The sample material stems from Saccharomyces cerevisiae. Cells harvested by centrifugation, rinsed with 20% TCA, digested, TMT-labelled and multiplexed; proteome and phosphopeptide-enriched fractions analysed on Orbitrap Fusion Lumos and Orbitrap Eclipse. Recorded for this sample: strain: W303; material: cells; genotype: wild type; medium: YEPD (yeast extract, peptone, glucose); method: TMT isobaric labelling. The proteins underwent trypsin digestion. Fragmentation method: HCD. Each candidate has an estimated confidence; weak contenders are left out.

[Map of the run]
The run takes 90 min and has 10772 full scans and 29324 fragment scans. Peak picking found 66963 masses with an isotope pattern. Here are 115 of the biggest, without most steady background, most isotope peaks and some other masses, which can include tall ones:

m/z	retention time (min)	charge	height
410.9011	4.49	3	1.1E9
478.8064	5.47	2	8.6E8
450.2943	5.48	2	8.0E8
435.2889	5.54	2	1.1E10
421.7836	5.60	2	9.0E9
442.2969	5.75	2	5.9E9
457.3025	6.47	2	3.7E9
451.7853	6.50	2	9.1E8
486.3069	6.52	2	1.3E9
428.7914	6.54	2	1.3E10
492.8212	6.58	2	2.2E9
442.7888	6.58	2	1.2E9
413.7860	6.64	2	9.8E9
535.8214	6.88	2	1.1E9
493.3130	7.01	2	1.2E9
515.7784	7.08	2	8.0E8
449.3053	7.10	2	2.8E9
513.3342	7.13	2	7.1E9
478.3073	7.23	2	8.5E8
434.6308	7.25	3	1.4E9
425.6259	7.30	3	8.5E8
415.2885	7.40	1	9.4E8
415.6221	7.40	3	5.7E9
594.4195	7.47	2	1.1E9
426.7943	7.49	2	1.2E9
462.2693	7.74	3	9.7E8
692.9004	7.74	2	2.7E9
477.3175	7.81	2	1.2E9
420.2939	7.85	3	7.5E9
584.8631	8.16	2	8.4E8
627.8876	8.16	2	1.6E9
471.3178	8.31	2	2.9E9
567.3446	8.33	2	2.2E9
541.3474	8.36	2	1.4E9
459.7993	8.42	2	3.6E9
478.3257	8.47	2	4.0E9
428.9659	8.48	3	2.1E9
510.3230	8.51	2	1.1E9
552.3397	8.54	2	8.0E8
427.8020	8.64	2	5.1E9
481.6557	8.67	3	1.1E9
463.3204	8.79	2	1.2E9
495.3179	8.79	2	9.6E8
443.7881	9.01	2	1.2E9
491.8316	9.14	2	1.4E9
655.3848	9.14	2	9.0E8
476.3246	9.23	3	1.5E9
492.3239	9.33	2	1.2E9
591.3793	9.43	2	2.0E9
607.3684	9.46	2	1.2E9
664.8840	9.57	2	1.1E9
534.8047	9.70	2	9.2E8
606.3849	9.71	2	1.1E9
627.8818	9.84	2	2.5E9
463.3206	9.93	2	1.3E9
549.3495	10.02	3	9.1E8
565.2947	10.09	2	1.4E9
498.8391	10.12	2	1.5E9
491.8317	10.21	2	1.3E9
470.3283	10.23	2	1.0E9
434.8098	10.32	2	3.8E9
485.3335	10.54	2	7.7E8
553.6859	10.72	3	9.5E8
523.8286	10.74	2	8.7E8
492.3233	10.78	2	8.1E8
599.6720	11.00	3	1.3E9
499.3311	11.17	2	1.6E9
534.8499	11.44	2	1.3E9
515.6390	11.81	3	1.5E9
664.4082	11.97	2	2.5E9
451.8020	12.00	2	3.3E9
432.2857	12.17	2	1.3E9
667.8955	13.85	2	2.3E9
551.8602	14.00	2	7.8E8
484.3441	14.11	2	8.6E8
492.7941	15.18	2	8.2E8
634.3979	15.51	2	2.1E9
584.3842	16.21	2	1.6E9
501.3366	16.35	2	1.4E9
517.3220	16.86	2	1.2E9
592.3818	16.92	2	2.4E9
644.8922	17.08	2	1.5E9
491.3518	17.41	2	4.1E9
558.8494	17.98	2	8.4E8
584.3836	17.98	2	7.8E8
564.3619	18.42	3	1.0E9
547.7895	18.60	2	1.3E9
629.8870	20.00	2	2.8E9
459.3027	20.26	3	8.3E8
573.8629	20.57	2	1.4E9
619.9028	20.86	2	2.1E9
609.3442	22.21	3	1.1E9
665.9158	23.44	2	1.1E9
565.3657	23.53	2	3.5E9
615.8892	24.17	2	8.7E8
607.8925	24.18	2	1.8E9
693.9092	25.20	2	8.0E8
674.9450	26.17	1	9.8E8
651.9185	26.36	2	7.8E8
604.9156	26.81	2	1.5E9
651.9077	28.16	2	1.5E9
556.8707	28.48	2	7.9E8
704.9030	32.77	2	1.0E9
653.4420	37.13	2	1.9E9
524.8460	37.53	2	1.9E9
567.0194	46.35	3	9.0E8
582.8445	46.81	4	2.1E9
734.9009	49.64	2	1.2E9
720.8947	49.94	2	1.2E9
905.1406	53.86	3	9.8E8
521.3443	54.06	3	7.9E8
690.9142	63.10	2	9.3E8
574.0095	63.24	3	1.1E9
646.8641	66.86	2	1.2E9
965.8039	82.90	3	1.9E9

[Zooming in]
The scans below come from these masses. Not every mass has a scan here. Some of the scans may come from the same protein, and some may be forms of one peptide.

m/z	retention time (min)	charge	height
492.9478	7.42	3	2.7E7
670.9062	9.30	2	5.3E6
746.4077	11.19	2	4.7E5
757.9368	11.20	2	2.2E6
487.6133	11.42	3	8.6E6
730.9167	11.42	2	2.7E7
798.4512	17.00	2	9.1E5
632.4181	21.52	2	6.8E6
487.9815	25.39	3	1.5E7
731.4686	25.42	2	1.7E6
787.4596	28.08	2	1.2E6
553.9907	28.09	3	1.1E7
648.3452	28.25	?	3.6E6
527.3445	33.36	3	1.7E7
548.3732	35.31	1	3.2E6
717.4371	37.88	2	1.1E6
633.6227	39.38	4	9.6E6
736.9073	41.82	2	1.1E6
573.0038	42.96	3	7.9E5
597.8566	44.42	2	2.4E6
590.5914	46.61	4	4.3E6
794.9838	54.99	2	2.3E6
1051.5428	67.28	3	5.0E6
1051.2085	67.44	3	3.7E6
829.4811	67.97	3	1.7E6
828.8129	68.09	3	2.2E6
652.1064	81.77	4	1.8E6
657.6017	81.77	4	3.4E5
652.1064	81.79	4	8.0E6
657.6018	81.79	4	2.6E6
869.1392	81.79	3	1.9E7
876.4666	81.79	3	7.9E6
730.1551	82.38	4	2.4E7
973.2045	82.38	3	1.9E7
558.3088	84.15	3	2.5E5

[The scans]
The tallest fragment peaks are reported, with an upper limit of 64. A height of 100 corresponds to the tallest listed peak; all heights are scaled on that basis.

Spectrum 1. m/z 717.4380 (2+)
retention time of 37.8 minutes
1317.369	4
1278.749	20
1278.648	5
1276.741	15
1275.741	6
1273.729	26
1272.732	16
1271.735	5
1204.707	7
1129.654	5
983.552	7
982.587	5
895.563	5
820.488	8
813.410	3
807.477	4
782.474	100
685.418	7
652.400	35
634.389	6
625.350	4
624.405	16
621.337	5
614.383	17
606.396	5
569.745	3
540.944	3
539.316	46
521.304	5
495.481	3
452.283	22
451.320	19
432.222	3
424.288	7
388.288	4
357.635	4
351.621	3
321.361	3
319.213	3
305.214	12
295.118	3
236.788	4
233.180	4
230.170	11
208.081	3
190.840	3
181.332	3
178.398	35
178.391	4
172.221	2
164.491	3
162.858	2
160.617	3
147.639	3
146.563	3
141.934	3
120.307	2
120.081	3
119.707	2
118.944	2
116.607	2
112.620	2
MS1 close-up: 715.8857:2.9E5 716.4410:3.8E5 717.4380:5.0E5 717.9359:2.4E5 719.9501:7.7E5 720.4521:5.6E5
Sequence: [TMTpro]-FSIPAYK[TMTpro], 0.99
Interpreted peaks:
451.320,y1
614.383,y2
685.418,y3
782.474,y4
895.563,y5
982.587,y6
452.283,b1
539.316,b2
652.400,b3
820.488,b5
983.552,b6
521.304,b2-H2O
634.389,b3-H2O
424.288,a1
624.405,a3
120.081,F immonium
305.214,whole tag

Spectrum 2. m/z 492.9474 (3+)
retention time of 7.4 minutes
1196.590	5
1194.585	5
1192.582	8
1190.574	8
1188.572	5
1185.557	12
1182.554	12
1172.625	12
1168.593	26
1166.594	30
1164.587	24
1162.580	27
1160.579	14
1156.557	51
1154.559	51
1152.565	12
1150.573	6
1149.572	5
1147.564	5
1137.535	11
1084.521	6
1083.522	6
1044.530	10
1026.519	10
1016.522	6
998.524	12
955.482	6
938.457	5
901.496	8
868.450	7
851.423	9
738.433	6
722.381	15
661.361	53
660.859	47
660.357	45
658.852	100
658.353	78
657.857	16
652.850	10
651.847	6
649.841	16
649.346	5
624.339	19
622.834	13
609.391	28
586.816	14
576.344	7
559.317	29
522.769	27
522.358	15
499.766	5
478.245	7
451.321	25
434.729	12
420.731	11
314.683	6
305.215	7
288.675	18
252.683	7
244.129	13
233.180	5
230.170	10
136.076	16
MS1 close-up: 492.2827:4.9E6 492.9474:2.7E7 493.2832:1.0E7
Sequence: [TMTpro]-RDYESAK[TMTpro], 0.99
Interpreted peaks:
451.321,y1
522.358,y2
609.391,y3
738.433,y4
901.496,y5
1016.522,y6
576.344,b2
288.675,b2 2+
868.450,b4
434.729,b4 2+
955.482,b5
478.245,b5 2+
1026.519,b6
559.317,b2-NH3
722.381,b3-NH3
851.423,b4-NH3
938.457,b5-NH3
998.524,a6
136.076,Y immonium
305.215,whole tag

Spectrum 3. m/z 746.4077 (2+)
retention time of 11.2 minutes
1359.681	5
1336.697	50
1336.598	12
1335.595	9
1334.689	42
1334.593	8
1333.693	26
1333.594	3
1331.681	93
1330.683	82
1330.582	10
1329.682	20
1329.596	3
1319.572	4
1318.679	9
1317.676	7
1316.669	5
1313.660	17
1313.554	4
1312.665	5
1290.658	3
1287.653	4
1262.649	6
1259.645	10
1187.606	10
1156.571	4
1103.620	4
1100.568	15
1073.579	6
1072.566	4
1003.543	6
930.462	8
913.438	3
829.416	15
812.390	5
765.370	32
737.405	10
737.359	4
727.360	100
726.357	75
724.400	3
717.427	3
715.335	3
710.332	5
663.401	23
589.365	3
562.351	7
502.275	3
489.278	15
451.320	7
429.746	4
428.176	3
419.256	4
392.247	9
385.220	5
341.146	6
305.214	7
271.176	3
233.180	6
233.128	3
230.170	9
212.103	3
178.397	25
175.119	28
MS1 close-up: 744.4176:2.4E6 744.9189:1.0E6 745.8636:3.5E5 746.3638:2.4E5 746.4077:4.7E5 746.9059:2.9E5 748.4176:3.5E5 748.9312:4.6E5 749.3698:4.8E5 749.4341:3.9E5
Sequence: [TMTpro]-SGLTPNESNIR, 0.85
Interpreted peaks:
175.119,y1
489.278,y4
829.416,y7
930.462,y8
1100.568,y10
392.247,b1
562.351,b3
663.401,b4
1003.543,b7
271.176,y2-NH3
385.220,y3-NH3
715.335,y6-NH3
812.390,y7-NH3
913.438,y8-NH3
1072.566,b8-H2O
737.405,precursor-H2O 2+
305.214,whole tag

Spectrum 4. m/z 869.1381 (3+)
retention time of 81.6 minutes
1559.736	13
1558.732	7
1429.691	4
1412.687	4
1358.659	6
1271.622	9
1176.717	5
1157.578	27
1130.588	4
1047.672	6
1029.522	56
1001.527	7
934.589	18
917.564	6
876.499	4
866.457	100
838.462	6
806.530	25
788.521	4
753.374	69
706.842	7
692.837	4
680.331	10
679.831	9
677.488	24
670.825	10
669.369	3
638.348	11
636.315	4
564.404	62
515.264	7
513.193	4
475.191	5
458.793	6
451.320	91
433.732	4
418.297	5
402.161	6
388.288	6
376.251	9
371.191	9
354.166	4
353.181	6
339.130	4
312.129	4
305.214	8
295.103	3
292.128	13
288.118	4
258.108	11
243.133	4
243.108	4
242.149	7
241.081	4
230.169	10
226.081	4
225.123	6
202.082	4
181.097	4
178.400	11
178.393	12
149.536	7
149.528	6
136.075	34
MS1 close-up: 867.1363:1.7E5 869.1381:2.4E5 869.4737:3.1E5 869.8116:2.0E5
Sequence: [TMTpro]-AFDDIYQNSAELQELLK[TMTpro], 0.99
Interpreted peaks:
451.320,y1
564.404,y2
677.488,y3
806.530,y4
934.589,y5
1047.672,y6
1176.717,y7
376.251,b1
638.348,b3
753.374,b4
866.457,b5
1029.522,b6
1157.578,b7
1271.622,b8
1358.659,b9
1429.691,b10
1558.732,b11
788.521,y4-H2O
917.564,y5-NH3
458.793,y5-H2O 2+
838.462,a5
1001.527,a6
202.082,internal NS
225.123,internal EL-H2O
242.149,internal LQ
243.108,internal QN
243.133,internal EL
258.108,internal QE
288.118,internal SAE
292.128,internal YQ
353.181,internal ELQ-H2O
371.191,internal ELQ
402.161,internal NSAE
136.075,Y immonium
305.214,whole tag
1559.736,b11 isotope

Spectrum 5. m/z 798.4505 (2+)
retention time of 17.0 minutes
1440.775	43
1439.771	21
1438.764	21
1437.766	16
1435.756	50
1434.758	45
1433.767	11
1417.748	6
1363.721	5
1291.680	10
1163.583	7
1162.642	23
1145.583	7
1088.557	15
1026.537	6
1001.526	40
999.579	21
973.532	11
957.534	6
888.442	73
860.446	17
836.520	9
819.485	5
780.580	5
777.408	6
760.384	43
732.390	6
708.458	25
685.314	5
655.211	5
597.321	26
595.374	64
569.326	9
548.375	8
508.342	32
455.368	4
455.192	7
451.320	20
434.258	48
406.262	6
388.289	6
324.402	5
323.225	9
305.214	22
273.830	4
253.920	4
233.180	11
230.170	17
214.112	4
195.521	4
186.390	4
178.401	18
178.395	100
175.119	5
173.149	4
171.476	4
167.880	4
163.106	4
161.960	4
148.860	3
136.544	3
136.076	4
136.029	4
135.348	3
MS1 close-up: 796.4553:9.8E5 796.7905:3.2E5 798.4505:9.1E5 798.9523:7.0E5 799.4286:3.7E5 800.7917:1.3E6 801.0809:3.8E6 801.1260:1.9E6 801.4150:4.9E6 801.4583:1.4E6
Sequence: [TMTpro]-EYYQISGK[TMTpro], 0.99
Interpreted peaks:
451.320,y1
508.342,y2
595.374,y3
708.458,y4
836.520,y5
999.579,y6
1162.642,y7
434.258,b1
597.321,b2
760.384,b3
888.442,b4
1001.526,b5
1088.557,b6
1145.583,b7
819.485,y5-NH3
406.262,a1
569.326,a2
732.390,a3
860.446,a4
973.532,a5
455.192,internal YYQ
136.076,Y immonium
305.214,whole tag

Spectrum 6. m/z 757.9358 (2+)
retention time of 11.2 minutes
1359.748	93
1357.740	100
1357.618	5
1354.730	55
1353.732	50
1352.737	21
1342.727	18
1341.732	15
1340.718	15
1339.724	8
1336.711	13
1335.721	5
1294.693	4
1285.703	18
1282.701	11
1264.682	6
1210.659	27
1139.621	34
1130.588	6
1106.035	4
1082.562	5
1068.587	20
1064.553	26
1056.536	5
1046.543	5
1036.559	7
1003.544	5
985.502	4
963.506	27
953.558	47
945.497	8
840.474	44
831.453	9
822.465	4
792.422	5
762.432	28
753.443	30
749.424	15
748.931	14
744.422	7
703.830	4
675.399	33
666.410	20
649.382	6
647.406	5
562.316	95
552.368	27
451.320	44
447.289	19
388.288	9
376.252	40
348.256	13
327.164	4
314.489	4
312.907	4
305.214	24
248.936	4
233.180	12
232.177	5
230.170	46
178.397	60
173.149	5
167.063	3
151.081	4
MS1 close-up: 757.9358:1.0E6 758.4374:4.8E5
Sequence: [TMTpro]-AADLSSNTK[TMTpro], 0.99
Interpreted peaks:
451.320,y1
552.368,y2
666.410,y3
753.443,y4
840.474,y5
953.558,y6
1068.587,y7
1139.621,y8
376.252,b1
447.289,b2
562.316,b3
675.399,b4
762.432,b5
963.506,b7
1064.553,b8
649.382,y3-NH3
822.465,y5-H2O
744.422,b5-H2O
831.453,b6-H2O
945.497,b7-H2O
1046.543,b8-H2O
348.256,a1
647.406,a4
1036.559,a8
748.931,precursor-H2O 2+
749.424,precursor-NH3 2+
305.214,whole tag

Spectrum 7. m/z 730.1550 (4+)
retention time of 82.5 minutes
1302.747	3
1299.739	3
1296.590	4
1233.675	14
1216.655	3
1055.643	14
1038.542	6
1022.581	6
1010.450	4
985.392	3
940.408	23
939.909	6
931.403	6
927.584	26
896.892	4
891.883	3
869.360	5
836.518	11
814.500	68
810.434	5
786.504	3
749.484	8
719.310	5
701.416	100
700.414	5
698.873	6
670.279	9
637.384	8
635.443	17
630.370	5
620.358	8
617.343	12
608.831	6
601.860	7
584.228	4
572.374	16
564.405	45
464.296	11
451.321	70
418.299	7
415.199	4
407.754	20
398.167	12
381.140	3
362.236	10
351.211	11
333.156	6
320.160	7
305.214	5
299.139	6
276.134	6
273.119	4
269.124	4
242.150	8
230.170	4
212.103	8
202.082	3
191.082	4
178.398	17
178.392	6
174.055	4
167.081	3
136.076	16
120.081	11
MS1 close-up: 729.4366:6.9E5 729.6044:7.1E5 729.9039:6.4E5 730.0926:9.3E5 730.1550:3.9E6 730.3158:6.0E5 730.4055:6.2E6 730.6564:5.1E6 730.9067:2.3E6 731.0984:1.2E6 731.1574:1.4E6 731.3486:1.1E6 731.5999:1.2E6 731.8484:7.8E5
Sequence: [TMTpro]-GPIELLQFGVYYPNGESNALK[TMTpro], 0.99
Interpreted peaks:
451.321,y1
564.405,y2
635.443,y3
749.484,y4
836.518,y5
1022.581,y7
1233.675,y9
617.343,y9 2+
698.873,y10 2+
362.236,b1
572.374,b3
701.416,b4
814.500,b5
927.584,b6
1055.643,b7
1216.655,y9-NH3
608.831,y9-NH3 2+
786.504,a5
202.082,internal SN
212.103,internal PN
242.150,internal LQ
269.124,internal PNG
273.119,internal SNA
276.134,internal QF
320.160,internal GVY
333.156,internal QFG
398.167,internal PNGE
120.081,F immonium
136.076,Y immonium
305.214,whole tag

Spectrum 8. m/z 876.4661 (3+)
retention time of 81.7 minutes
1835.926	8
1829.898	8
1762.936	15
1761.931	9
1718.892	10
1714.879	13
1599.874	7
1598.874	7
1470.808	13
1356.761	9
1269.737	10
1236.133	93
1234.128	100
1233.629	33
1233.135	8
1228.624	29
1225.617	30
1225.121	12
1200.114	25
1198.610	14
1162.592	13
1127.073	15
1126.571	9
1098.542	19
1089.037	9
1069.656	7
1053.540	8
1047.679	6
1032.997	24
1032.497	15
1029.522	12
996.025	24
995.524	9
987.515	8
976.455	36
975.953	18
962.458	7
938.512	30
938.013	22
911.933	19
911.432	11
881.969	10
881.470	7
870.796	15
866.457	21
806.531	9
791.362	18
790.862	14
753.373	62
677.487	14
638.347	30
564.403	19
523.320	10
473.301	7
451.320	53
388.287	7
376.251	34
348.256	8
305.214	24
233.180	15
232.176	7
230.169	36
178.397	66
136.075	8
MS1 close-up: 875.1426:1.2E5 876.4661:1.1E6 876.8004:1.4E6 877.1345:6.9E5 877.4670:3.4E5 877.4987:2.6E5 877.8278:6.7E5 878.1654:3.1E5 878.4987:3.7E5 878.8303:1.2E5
Relative to scan 4, this peptide measures about 21.98 Da heavier. The peaks in common include scan 4's b4, b5, b6, y1, y2, y3, y4 and y6.
Sequence: [TMTpro]-AFDDIYQNSAELQELLK[TMTpro] plus a sodium ion in place of a proton (+21.982 Da), site not determined, 0.90
Interpreted peaks:
451.320,y1
564.403,y2
677.487,y3
806.531,y4
1047.679,y6
1269.737,y8
1356.761,y9
1470.808,y10
1598.874,y11
1761.931,y12
881.470,y12 2+
938.013,y13 2+
995.524,y14 2+
1126.571,y16 2+
376.251,b1
523.320,b2
638.347,b3
753.373,b4
866.457,b5
1029.522,b6
348.256,a1
870.796,precursor-NH3 3+
136.075,Y immonium
305.214,whole tag
881.969,y12 2+ isotope
938.512,y13 2+ isotope
1127.073,y16 2+ isotope
1599.874,y11 isotope
1762.936,y12 isotope

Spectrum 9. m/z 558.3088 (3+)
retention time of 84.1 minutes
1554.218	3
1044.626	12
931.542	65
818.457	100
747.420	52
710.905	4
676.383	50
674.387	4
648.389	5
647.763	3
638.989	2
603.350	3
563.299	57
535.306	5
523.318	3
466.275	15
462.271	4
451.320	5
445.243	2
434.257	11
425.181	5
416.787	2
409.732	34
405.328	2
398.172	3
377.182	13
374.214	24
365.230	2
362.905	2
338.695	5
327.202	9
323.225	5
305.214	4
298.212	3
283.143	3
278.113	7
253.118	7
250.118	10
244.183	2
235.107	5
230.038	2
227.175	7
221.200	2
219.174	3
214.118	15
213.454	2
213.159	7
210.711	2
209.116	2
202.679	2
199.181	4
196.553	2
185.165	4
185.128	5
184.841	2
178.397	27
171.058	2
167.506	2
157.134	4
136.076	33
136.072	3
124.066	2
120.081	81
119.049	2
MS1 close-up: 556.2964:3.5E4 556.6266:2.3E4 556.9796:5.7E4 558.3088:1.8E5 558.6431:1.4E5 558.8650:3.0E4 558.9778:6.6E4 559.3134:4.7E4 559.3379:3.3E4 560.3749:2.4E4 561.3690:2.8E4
Sequence: [TMTpro]-EEIAALIVNYFS, 0.99
Interpreted peaks:
253.118,y2
434.257,b1
563.299,b2
676.383,b3
747.420,b4
818.457,b5
931.542,b6
1044.626,b7
235.107,y2-H2O
398.172,y3-H2O
535.306,a2
648.389,a3
157.134,internal IA-CO
185.128,internal IA
185.165,internal IV-CO
199.181,internal LI-CO
213.159,internal IV
214.118,internal VN
227.175,internal LI
250.118,internal NY-CO
278.113,internal NY
298.212,internal ALI
327.202,internal IVN
377.182,internal VNY
425.181,internal NYF
120.081,F immonium
136.076,Y immonium
305.214,whole tag

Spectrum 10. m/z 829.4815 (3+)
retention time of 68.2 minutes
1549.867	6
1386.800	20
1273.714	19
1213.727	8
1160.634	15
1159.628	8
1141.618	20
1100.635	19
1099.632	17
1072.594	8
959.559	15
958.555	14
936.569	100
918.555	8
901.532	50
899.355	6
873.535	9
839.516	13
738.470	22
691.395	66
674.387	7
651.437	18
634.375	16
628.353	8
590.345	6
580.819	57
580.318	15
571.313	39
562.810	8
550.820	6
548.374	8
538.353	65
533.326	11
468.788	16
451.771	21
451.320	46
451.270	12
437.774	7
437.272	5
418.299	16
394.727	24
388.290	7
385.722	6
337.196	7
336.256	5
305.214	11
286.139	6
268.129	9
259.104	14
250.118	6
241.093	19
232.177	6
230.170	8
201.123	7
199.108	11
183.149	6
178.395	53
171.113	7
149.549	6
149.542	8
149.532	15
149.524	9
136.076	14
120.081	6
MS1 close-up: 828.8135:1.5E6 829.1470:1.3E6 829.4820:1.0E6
Sequence: [TMTpro]-LDTGPIGNSLLYPTSLSK[TMTpro] isolated at M+2, 0.99
Interpreted peaks:
451.320,y1
538.353,y2
651.437,y3
738.470,y4
839.516,y5
936.569,y6
468.788,y6 2+
1099.632,y7
418.299,b1
533.326,b2
634.375,b3
691.395,b4
901.532,b6
958.555,b7
1072.594,b8
1159.628,b9
918.555,y6-H2O
1141.618,b9-H2O
873.535,a6
171.113,internal IG
199.108,internal PT
201.123,internal SL
241.093,internal GNS-H2O
259.104,internal GNS
268.129,internal PTS-H2O
286.139,internal PTS
136.076,Y immonium
305.214,whole tag
959.559,b7 isotope
1100.635,y7 isotope
1160.634,b9 isotope

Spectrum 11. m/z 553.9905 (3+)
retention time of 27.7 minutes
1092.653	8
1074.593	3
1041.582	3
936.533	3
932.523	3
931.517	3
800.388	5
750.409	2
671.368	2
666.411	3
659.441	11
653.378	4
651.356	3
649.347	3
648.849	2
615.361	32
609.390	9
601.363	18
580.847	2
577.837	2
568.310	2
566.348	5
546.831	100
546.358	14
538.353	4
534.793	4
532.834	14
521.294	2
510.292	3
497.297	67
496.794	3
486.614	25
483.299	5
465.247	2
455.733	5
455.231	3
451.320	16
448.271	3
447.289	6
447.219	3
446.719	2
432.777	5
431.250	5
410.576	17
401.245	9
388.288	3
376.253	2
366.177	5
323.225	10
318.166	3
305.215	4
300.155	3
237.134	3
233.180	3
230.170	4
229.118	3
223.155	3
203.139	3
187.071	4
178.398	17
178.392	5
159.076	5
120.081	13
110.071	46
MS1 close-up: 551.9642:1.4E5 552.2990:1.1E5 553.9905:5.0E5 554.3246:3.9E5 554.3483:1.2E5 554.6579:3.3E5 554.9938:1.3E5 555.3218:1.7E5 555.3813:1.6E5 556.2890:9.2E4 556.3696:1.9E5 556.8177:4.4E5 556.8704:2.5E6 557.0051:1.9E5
Sequence: [TMTpro]-AAVIFNSSDK[TMTpro], 0.90
Interpreted peaks:
451.320,y1
566.348,y2
653.378,y3
376.253,b1
447.289,b2
546.358,b3
659.441,b4
120.081,F immonium
305.215,whole tag

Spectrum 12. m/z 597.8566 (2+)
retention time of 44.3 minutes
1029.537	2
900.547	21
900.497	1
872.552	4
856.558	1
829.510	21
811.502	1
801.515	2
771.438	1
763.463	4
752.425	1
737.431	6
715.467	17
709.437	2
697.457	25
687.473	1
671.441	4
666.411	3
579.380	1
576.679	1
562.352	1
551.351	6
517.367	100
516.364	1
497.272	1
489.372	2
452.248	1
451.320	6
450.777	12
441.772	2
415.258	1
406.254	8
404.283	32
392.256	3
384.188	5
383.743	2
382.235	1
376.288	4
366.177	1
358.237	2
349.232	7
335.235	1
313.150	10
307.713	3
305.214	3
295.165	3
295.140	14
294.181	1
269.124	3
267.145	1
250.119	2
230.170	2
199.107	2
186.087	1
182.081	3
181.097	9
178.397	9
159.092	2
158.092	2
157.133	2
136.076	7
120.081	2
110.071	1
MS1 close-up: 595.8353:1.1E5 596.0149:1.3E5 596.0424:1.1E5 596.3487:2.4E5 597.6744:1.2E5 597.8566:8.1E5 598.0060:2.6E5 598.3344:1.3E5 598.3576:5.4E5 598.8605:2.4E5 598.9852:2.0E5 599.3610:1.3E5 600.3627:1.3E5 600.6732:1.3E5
Sequence: [TMTpro]-VLPTNAIY, 0.99
Interpreted peaks:
182.081,y1
295.165,y2
404.283,b1
517.367,b2
715.467,b4
829.510,b5
900.547,b6
697.457,b4-H2O
811.502,b5-H2O
376.288,a1
489.372,a2
687.473,a4
801.515,a5
872.552,a6
158.092,internal NA-CO
181.097,internal PT-H2O
186.087,internal NA
199.107,internal PT
295.140,internal PTN-H2O
313.150,internal PTN
384.188,internal PTNA
497.272,internal PTNAI
136.076,Y immonium
305.214,whole tag

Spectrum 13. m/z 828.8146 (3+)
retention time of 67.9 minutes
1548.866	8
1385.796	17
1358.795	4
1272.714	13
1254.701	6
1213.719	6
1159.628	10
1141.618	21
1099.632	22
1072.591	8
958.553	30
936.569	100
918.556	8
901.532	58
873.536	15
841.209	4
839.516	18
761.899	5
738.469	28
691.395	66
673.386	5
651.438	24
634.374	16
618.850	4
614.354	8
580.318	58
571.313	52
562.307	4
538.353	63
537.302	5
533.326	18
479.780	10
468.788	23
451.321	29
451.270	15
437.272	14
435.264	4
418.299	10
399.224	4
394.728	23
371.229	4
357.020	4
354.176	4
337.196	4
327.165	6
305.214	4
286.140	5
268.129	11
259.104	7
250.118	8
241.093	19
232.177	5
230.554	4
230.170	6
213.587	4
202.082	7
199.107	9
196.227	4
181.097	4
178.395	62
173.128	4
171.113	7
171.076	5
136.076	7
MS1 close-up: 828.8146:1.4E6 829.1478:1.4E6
Sequence: [TMTpro]-LDTGPIGNSLLYPTSLSK[TMTpro], 0.99
Interpreted peaks:
451.321,y1
538.353,y2
651.438,y3
738.469,y4
839.516,y5
936.569,y6
468.788,y6 2+
1099.632,y7
418.299,b1
533.326,b2
634.374,b3
691.395,b4
901.532,b6
958.553,b7
1072.591,b8
1159.628,b9
1272.714,b10
1385.796,b11
1548.866,b12
918.556,y6-H2O
673.386,b4-H2O
1141.618,b9-H2O
1254.701,b10-H2O
873.536,a6
171.113,internal IG
181.097,internal PT-H2O
199.107,internal PT
202.082,internal NS
241.093,internal GNS-H2O
259.104,internal GNS
268.129,internal PTS-H2O
286.140,internal PTS
399.224,internal PTSL
136.076,Y immonium
305.214,whole tag

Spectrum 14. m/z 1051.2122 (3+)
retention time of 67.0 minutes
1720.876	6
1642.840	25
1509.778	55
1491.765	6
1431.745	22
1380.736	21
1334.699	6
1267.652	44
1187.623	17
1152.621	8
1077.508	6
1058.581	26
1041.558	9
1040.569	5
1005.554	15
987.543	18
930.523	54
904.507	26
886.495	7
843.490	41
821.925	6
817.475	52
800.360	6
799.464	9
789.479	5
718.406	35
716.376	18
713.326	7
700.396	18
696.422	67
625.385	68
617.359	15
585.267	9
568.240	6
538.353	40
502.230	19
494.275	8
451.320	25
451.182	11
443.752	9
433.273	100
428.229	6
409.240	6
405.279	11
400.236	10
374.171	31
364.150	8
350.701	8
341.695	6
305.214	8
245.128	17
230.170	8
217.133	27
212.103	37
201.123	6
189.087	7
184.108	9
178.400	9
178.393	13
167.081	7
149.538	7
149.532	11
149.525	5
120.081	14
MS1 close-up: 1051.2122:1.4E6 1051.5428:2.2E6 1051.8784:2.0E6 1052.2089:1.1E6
Sequence: [TMTpro]-QPSTVSTFDLEPNPFEQSFASSK[TMTpro], 0.99
Interpreted peaks:
451.320,y1
538.353,y2
625.385,y3
696.422,y4
843.490,y5
930.523,y6
1058.581,y7
1187.623,y8
1334.699,y9
1431.745,y10
716.376,y10 2+
1642.840,y12
821.925,y12 2+
433.273,b1
617.359,b3
718.406,b4
817.475,b5
904.507,b6
1005.554,b7
1152.621,b8
1267.652,b9
1380.736,b10
1509.778,b11
1720.876,b13
1040.569,y7-H2O
1041.558,y7-NH3
700.396,b4-H2O
799.464,b5-H2O
886.495,b6-H2O
987.543,b7-H2O
1491.765,b11-H2O
405.279,a1
789.479,a5
184.108,internal PN-CO
189.087,internal ST
201.123,internal TV
212.103,internal PN
217.133,internal PF-CO
245.128,internal PF
364.150,internal TFD
374.171,internal PFE
451.182,internal STFD
502.230,internal PFEQ
585.267,internal PNPFE
713.326,internal PNPFEQ
120.081,F immonium
305.214,whole tag

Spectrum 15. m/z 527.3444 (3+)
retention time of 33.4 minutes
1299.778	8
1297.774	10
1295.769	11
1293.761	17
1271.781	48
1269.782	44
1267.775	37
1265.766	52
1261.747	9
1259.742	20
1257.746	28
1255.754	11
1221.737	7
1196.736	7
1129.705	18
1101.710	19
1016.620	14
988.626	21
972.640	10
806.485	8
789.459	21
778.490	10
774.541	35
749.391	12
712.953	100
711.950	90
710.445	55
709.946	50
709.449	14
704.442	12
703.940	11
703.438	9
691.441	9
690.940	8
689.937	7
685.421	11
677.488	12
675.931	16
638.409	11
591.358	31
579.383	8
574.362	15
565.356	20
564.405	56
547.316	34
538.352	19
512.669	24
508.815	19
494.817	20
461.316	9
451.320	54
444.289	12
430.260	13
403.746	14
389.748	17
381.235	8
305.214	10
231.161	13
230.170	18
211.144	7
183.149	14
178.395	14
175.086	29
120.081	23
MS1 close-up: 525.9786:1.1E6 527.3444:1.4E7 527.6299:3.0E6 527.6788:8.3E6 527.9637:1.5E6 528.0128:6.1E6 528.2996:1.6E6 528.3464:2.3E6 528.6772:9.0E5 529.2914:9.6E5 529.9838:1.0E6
Sequence: [TMTpro]-RFPTPILK[TMTpro], 0.99
Interpreted peaks:
451.320,y1
564.405,y2
677.488,y3
774.541,y4
972.640,y6
461.316,b1
231.161,b1 2+
806.485,b4
403.746,b4 2+
1016.620,b6
508.815,b6 2+
1129.705,b7
565.356,b7 2+
591.358,b2-NH3
789.459,b4-NH3
778.490,a4
988.626,a6
1101.710,a7
120.081,F immonium
305.214,whole tag

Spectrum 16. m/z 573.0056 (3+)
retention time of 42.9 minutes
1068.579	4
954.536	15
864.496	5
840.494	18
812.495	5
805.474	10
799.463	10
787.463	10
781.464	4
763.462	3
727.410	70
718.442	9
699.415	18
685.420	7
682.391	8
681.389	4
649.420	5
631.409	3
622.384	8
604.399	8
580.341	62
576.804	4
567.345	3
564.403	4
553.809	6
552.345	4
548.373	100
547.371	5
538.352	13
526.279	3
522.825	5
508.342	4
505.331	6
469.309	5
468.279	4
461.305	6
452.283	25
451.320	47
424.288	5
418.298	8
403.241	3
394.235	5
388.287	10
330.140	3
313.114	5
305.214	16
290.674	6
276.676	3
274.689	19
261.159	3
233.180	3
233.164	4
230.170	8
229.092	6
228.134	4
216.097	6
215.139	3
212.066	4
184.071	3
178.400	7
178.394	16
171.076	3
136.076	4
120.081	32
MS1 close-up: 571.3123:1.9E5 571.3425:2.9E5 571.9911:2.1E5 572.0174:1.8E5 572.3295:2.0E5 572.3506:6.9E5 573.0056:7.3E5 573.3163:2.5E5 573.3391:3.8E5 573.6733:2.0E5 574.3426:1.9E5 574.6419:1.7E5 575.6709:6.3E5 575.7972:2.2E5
Sequence: [TMTpro]-FQFLNNTPK[TMTpro], 0.99
Interpreted peaks:
451.320,y1
548.373,y2
274.689,y2 2+
649.420,y3
763.462,y4
452.283,b1
580.341,b2
727.410,b3
840.494,b4
954.536,b5
1068.579,b6
631.409,y3-H2O
424.288,a1
552.345,a2
699.415,a3
812.495,a4
216.097,internal NT
228.134,internal LN
229.092,internal NN
233.164,internal FL-CO
261.159,internal FL
330.140,internal NNT
120.081,F immonium
305.214,whole tag

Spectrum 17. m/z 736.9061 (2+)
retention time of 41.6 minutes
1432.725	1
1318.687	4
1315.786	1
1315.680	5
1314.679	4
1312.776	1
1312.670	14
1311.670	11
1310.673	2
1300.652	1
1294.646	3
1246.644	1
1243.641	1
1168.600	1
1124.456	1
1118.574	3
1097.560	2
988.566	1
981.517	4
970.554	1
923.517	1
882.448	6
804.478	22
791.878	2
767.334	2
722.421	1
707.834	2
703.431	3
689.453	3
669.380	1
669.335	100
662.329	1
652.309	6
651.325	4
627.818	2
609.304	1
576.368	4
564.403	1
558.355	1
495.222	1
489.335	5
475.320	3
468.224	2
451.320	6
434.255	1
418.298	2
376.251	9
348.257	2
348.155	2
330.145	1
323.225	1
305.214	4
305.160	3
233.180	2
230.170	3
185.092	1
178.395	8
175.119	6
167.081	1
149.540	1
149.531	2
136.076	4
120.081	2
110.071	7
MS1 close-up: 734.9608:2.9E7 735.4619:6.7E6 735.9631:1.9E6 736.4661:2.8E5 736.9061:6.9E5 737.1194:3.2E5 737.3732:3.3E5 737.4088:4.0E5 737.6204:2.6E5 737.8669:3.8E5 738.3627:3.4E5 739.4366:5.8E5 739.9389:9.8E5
Sequence: [TMTpro]-AISIDPSYFR, 0.99
Interpreted peaks:
175.119,y1
669.335,y5
1097.560,y9
376.251,b1
489.335,b2
576.368,b3
689.453,b4
804.478,b5
988.566,b7
305.160,y2-NH3
468.224,y3-NH3
651.325,y5-H2O
652.309,y5-NH3
767.334,y6-NH3
558.355,b3-H2O
970.554,b7-H2O
348.257,a1
167.081,internal PS-H2O
185.092,internal PS
330.145,internal PSY-H2O
348.155,internal PSY
495.222,internal PSYF
120.081,F immonium
136.076,Y immonium
305.214,whole tag

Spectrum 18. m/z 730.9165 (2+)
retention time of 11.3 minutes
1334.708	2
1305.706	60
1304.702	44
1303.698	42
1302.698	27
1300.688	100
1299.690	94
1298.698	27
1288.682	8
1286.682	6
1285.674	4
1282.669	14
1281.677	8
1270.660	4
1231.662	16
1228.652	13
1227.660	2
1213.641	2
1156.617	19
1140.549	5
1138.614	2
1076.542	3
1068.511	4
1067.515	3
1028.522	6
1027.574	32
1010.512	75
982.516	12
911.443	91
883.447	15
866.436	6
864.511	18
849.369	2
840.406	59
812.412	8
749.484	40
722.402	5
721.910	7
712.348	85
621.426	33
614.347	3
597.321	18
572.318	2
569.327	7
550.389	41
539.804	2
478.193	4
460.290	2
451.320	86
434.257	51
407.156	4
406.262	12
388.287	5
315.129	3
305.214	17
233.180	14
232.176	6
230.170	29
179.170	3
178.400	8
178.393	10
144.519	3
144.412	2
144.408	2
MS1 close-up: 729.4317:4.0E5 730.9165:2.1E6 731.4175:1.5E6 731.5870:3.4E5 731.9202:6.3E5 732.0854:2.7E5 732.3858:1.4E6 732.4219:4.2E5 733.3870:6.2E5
Sequence: [TMTpro]-EYDQAVK[TMTpro], 0.99
Interpreted peaks:
451.320,y1
550.389,y2
621.426,y3
749.484,y4
864.511,y5
1027.574,y6
434.257,b1
597.321,b2
712.348,b3
840.406,b4
911.443,b5
1010.512,b6
406.262,a1
569.327,a2
812.412,a4
883.447,a5
982.516,a6
721.910,precursor-H2O 2+
722.402,precursor-NH3 2+
315.129,internal DQA
407.156,internal YDQ
478.193,internal YDQA
305.214,whole tag

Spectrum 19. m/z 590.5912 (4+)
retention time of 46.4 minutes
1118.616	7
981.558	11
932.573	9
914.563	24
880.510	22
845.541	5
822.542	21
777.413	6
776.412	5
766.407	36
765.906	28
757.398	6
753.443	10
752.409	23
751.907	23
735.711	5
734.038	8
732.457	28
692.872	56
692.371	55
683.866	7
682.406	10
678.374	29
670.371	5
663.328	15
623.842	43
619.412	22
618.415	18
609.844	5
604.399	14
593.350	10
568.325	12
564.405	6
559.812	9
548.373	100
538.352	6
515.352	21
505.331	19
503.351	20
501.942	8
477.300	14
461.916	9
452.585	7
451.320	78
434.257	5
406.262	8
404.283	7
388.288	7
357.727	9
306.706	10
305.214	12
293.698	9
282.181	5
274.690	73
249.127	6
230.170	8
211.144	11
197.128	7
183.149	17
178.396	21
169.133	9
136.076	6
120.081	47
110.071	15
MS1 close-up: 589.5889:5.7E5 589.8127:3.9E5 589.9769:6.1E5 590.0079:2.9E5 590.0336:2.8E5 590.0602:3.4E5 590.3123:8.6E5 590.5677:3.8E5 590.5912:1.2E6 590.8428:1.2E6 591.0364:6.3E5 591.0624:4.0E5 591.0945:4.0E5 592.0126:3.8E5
Sequence: [TMTpro]-TVLFDTHQHFPLAPK[TMTpro], 0.99
Interpreted peaks:
451.320,y1
548.373,y2
274.690,y2 2+
619.412,y3
406.262,b1
505.331,b2
618.415,b3
880.510,b5
981.558,b6
1118.616,b7
559.812,b7 2+
623.842,b8 2+
692.371,b9 2+
461.916,b9 3+
765.906,b10 2+
757.398,b10-NH3 2+
183.149,internal PL-CO
211.144,internal PL
282.181,internal PLA
110.071,H immonium
120.081,F immonium
305.214,whole tag
692.872,b9 2+ isotope
766.407,b10 2+ isotope

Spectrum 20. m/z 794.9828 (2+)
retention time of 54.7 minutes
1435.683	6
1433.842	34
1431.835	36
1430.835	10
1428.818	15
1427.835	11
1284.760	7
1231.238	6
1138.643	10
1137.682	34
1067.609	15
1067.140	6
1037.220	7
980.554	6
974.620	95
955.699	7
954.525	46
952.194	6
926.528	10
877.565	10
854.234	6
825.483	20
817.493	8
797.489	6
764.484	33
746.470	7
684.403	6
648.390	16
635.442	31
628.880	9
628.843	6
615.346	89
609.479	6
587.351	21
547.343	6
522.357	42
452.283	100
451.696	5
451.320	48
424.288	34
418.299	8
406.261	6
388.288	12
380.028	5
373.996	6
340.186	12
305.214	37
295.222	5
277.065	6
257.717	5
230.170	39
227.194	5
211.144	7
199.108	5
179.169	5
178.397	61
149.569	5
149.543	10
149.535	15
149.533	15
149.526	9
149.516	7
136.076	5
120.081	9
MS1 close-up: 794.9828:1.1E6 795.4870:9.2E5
Sequence: [TMTpro]-FYPIELAK[TMTpro], 0.99
Interpreted peaks:
451.320,y1
522.357,y2
635.442,y3
764.484,y4
877.565,y5
974.620,y6
1137.682,y7
452.283,b1
615.346,b2
825.483,b4
954.525,b5
1067.609,b6
1138.643,b7
746.470,y4-H2O
424.288,a1
587.351,a2
684.403,a3
797.489,a4
926.528,a5
211.144,internal PI
340.186,internal PIE
120.081,F immonium
136.076,Y immonium
305.214,whole tag

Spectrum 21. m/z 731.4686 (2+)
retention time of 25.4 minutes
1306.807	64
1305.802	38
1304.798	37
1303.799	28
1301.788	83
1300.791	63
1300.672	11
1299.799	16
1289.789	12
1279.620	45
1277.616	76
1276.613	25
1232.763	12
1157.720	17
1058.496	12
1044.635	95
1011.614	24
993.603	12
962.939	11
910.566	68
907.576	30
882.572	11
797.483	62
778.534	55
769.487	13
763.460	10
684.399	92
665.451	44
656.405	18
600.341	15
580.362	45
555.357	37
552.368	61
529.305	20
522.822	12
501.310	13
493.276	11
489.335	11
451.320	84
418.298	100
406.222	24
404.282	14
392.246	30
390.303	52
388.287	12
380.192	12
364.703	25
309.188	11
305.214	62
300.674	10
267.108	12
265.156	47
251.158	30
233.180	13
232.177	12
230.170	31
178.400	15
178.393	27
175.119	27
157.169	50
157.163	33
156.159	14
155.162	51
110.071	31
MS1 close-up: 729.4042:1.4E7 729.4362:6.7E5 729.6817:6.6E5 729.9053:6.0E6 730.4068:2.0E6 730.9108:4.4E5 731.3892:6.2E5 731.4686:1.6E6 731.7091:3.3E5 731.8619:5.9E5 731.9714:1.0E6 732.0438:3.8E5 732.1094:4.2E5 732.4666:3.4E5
Sequence: [TMTpro]-IHELLTK[TMTpro], 0.99
Interpreted peaks:
451.320,y1
552.368,y2
665.451,y3
778.534,y4
907.576,y5
1044.635,y6
522.822,y6 2+
418.298,b1
555.357,b2
684.399,b3
797.483,b4
910.566,b5
1011.614,b6
993.603,b6-H2O
390.303,a1
656.405,a3
769.487,a4
882.572,a5
267.108,internal HE
380.192,internal HEL
493.276,internal HELL
110.071,H immonium
305.214,whole tag

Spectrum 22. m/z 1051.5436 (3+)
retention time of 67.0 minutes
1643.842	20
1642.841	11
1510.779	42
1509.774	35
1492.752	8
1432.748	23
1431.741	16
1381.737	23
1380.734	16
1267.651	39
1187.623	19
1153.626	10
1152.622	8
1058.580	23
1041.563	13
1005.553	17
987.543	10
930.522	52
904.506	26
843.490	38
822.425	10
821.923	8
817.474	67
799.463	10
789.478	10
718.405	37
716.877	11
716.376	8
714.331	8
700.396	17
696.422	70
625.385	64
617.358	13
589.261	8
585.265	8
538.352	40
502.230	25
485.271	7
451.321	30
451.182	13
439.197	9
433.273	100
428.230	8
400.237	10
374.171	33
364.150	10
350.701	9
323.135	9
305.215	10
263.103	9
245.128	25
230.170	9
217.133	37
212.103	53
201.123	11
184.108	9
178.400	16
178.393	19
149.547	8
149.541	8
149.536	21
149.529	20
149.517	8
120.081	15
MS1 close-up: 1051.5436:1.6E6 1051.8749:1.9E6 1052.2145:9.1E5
Sequence: [TMTpro]-QPSTVSTFDLEPNPFEQSFASSK[TMTpro] isolated at M+1, 0.99
Interpreted peaks:
451.321,y1
538.352,y2
625.385,y3
696.422,y4
843.490,y5
930.522,y6
1058.580,y7
1187.623,y8
1431.741,y10
716.376,y10 2+
1642.841,y12
821.923,y12 2+
433.273,b1
617.358,b3
718.405,b4
817.474,b5
904.506,b6
1005.553,b7
1152.622,b8
1267.651,b9
1380.734,b10
1509.774,b11
1041.563,y7-NH3
700.396,b4-H2O
799.463,b5-H2O
987.543,b7-H2O
1492.752,b11-NH3
789.478,a5
184.108,internal PN-CO
201.123,internal TV
212.103,internal PN
217.133,internal PF-CO
245.128,internal PF
263.103,internal FD
364.150,internal TFD
374.171,internal PFE
451.182,internal STFD
502.230,internal PFEQ
585.265,internal PNPFE
589.261,internal PFEQS
120.081,F immonium
305.215,whole tag
716.877,y10 2+ isotope
822.425,y12 2+ isotope
1153.626,b8 isotope
1381.737,b10 isotope
1432.748,y10 isotope
1510.779,b11 isotope
1643.842,y12 isotope

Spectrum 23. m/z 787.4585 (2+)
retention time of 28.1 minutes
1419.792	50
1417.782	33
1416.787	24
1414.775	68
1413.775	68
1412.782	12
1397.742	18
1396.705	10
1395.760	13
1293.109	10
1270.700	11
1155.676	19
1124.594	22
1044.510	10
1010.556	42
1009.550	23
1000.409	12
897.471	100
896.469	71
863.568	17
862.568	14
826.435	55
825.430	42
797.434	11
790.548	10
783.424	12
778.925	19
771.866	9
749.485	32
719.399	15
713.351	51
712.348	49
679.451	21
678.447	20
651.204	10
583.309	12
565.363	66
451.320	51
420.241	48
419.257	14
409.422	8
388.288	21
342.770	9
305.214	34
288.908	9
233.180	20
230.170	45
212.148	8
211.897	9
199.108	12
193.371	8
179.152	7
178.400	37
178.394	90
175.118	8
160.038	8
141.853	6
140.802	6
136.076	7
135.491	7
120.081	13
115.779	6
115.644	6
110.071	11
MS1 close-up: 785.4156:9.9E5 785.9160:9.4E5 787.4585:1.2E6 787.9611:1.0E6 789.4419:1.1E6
Sequence: [TMTpro]-DYELAINK[TMTpro], 0.99
Interpreted peaks:
451.320,y1
565.363,y2
678.447,y3
749.485,y4
862.568,y5
420.241,b1
583.309,b2
712.348,b3
825.430,b4
896.469,b5
1009.550,b6
797.434,a4
136.076,Y immonium
305.214,whole tag

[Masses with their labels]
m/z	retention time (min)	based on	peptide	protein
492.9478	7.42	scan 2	[TMTpro]-RDYESAK[TMTpro]	SGT2
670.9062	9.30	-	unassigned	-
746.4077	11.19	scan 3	[TMTpro]-SGLTPNESNIR	SKO1
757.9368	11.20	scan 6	[TMTpro]-AADLSSNTK[TMTpro]	ATP18
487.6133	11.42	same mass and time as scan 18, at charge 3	[TMTpro]-EYDQAVK[TMTpro]	SGT2
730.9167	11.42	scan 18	[TMTpro]-EYDQAVK[TMTpro]	SGT2
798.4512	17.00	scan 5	[TMTpro]-EYYQISGK[TMTpro]	OSH7
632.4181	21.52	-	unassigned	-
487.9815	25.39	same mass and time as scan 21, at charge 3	[TMTpro]-IHELLTK[TMTpro]	FUM1
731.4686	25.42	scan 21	[TMTpro]-IHELLTK[TMTpro]	FUM1
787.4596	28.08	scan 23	[TMTpro]-DYELAINK[TMTpro]	SGT2
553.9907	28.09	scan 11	[TMTpro]-AAVIFNSSDK[TMTpro]	TOS1
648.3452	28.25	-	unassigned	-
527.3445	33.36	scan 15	[TMTpro]-RFPTPILK[TMTpro]	ATP18
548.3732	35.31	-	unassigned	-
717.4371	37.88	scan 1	[TMTpro]-FSIPAYK[TMTpro]	OSH7
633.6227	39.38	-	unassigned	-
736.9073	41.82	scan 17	[TMTpro]-AISIDPSYFR	SGT2
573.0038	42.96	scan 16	[TMTpro]-FQFLNNTPK[TMTpro]	MMR1
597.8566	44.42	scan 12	[TMTpro]-VLPTNAIY	SGT2
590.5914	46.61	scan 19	[TMTpro]-TVLFDTHQHFPLAPK[TMTpro]	OSH7
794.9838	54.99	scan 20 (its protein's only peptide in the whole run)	[TMTpro]-FYPIELAK[TMTpro]	GCV1 (rests on one peptide)
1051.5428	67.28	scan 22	[TMTpro]-QPSTVSTFDLEPNPFEQSFASSK[TMTpro] isolated at M+1	SKO1
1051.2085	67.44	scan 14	[TMTpro]-QPSTVSTFDLEPNPFEQSFASSK[TMTpro]	SKO1
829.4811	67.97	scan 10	[TMTpro]-LDTGPIGNSLLYPTSLSK[TMTpro] isolated at M+2	MMR1
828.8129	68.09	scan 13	[TMTpro]-LDTGPIGNSLLYPTSLSK[TMTpro]	MMR1
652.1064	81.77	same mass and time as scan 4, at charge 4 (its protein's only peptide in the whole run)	[TMTpro]-AFDDIYQNSAELQELLK[TMTpro]	HIT1 (rests on one peptide)
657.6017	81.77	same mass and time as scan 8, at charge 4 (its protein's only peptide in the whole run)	[TMTpro]-AFDDIYQNSAELQELLK[TMTpro] with a sodium ion in place of a proton (+21.982 Da); the site is not settled	HIT1 (rests on one peptide)
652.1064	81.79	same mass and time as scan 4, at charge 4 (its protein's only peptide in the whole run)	[TMTpro]-AFDDIYQNSAELQELLK[TMTpro]	HIT1 (rests on one peptide)
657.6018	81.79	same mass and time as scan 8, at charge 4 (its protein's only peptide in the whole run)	[TMTpro]-AFDDIYQNSAELQELLK[TMTpro], carrying a sodium ion in place of a proton (+21.982 Da) at an undetermined site	HIT1 (rests on one peptide)
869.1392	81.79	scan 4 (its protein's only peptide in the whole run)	[TMTpro]-AFDDIYQNSAELQELLK[TMTpro]	HIT1 (rests on one peptide)
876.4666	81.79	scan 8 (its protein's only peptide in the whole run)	[TMTpro]-AFDDIYQNSAELQELLK[TMTpro] and a sodium ion in place of a proton (+21.982 Da), position not fixed by the fragments	HIT1 (rests on one peptide)
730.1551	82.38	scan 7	[TMTpro]-GPIELLQFGVYYPNGESNALK[TMTpro]	TOS1
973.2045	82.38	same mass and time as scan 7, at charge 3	[TMTpro]-GPIELLQFGVYYPNGESNALK[TMTpro]	TOS1
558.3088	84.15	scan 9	[TMTpro]-EEIAALIVNYFS	SGT2

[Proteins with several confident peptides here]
- Scans 1, 5 and 19: 3 peptides of Oxysterol-binding protein homolog 7 (OSH7, P38755). These scans cover residues 277-284, 302-316 and 424-430 of its 437 residues.
- Scans 2, 9, 12, 17, 18 and 23: 6 peptides of Small glutamine-rich tetratricopeptide repeat-containing protein 2 (SGT2, Q12118). These scans cover residues 6-17, 117-124, 131-138, 151-157, 162-171 and 210-216 of its 346 residues.
- Scans 3, 14 and 22: 2 peptides of CRE-binding bZIP protein SKO1 (SKO1, Q02100). These scans cover residues 9-31 and 212-222 of its 647 residues.
- Scans 6 and 15: 2 peptides of ATP synthase subunit J, mitochondrial (ATP18, P81450). These scans cover residues 4-11 and 30-38 of its 59 residues.
- Scans 7 and 11: 2 peptides of Probable circularly permuted 1,3-beta-glucanase TOS1 (TOS1, P38288). These scans cover residues 88-108 and 412-421 of its 455 residues.
- Scans 10, 13 and 16: 2 peptides of Mitochondrial MYO2 receptor-related protein 1 (MMR1, Q06324). These scans cover residues 43-60 and 87-95 of its 491 residues.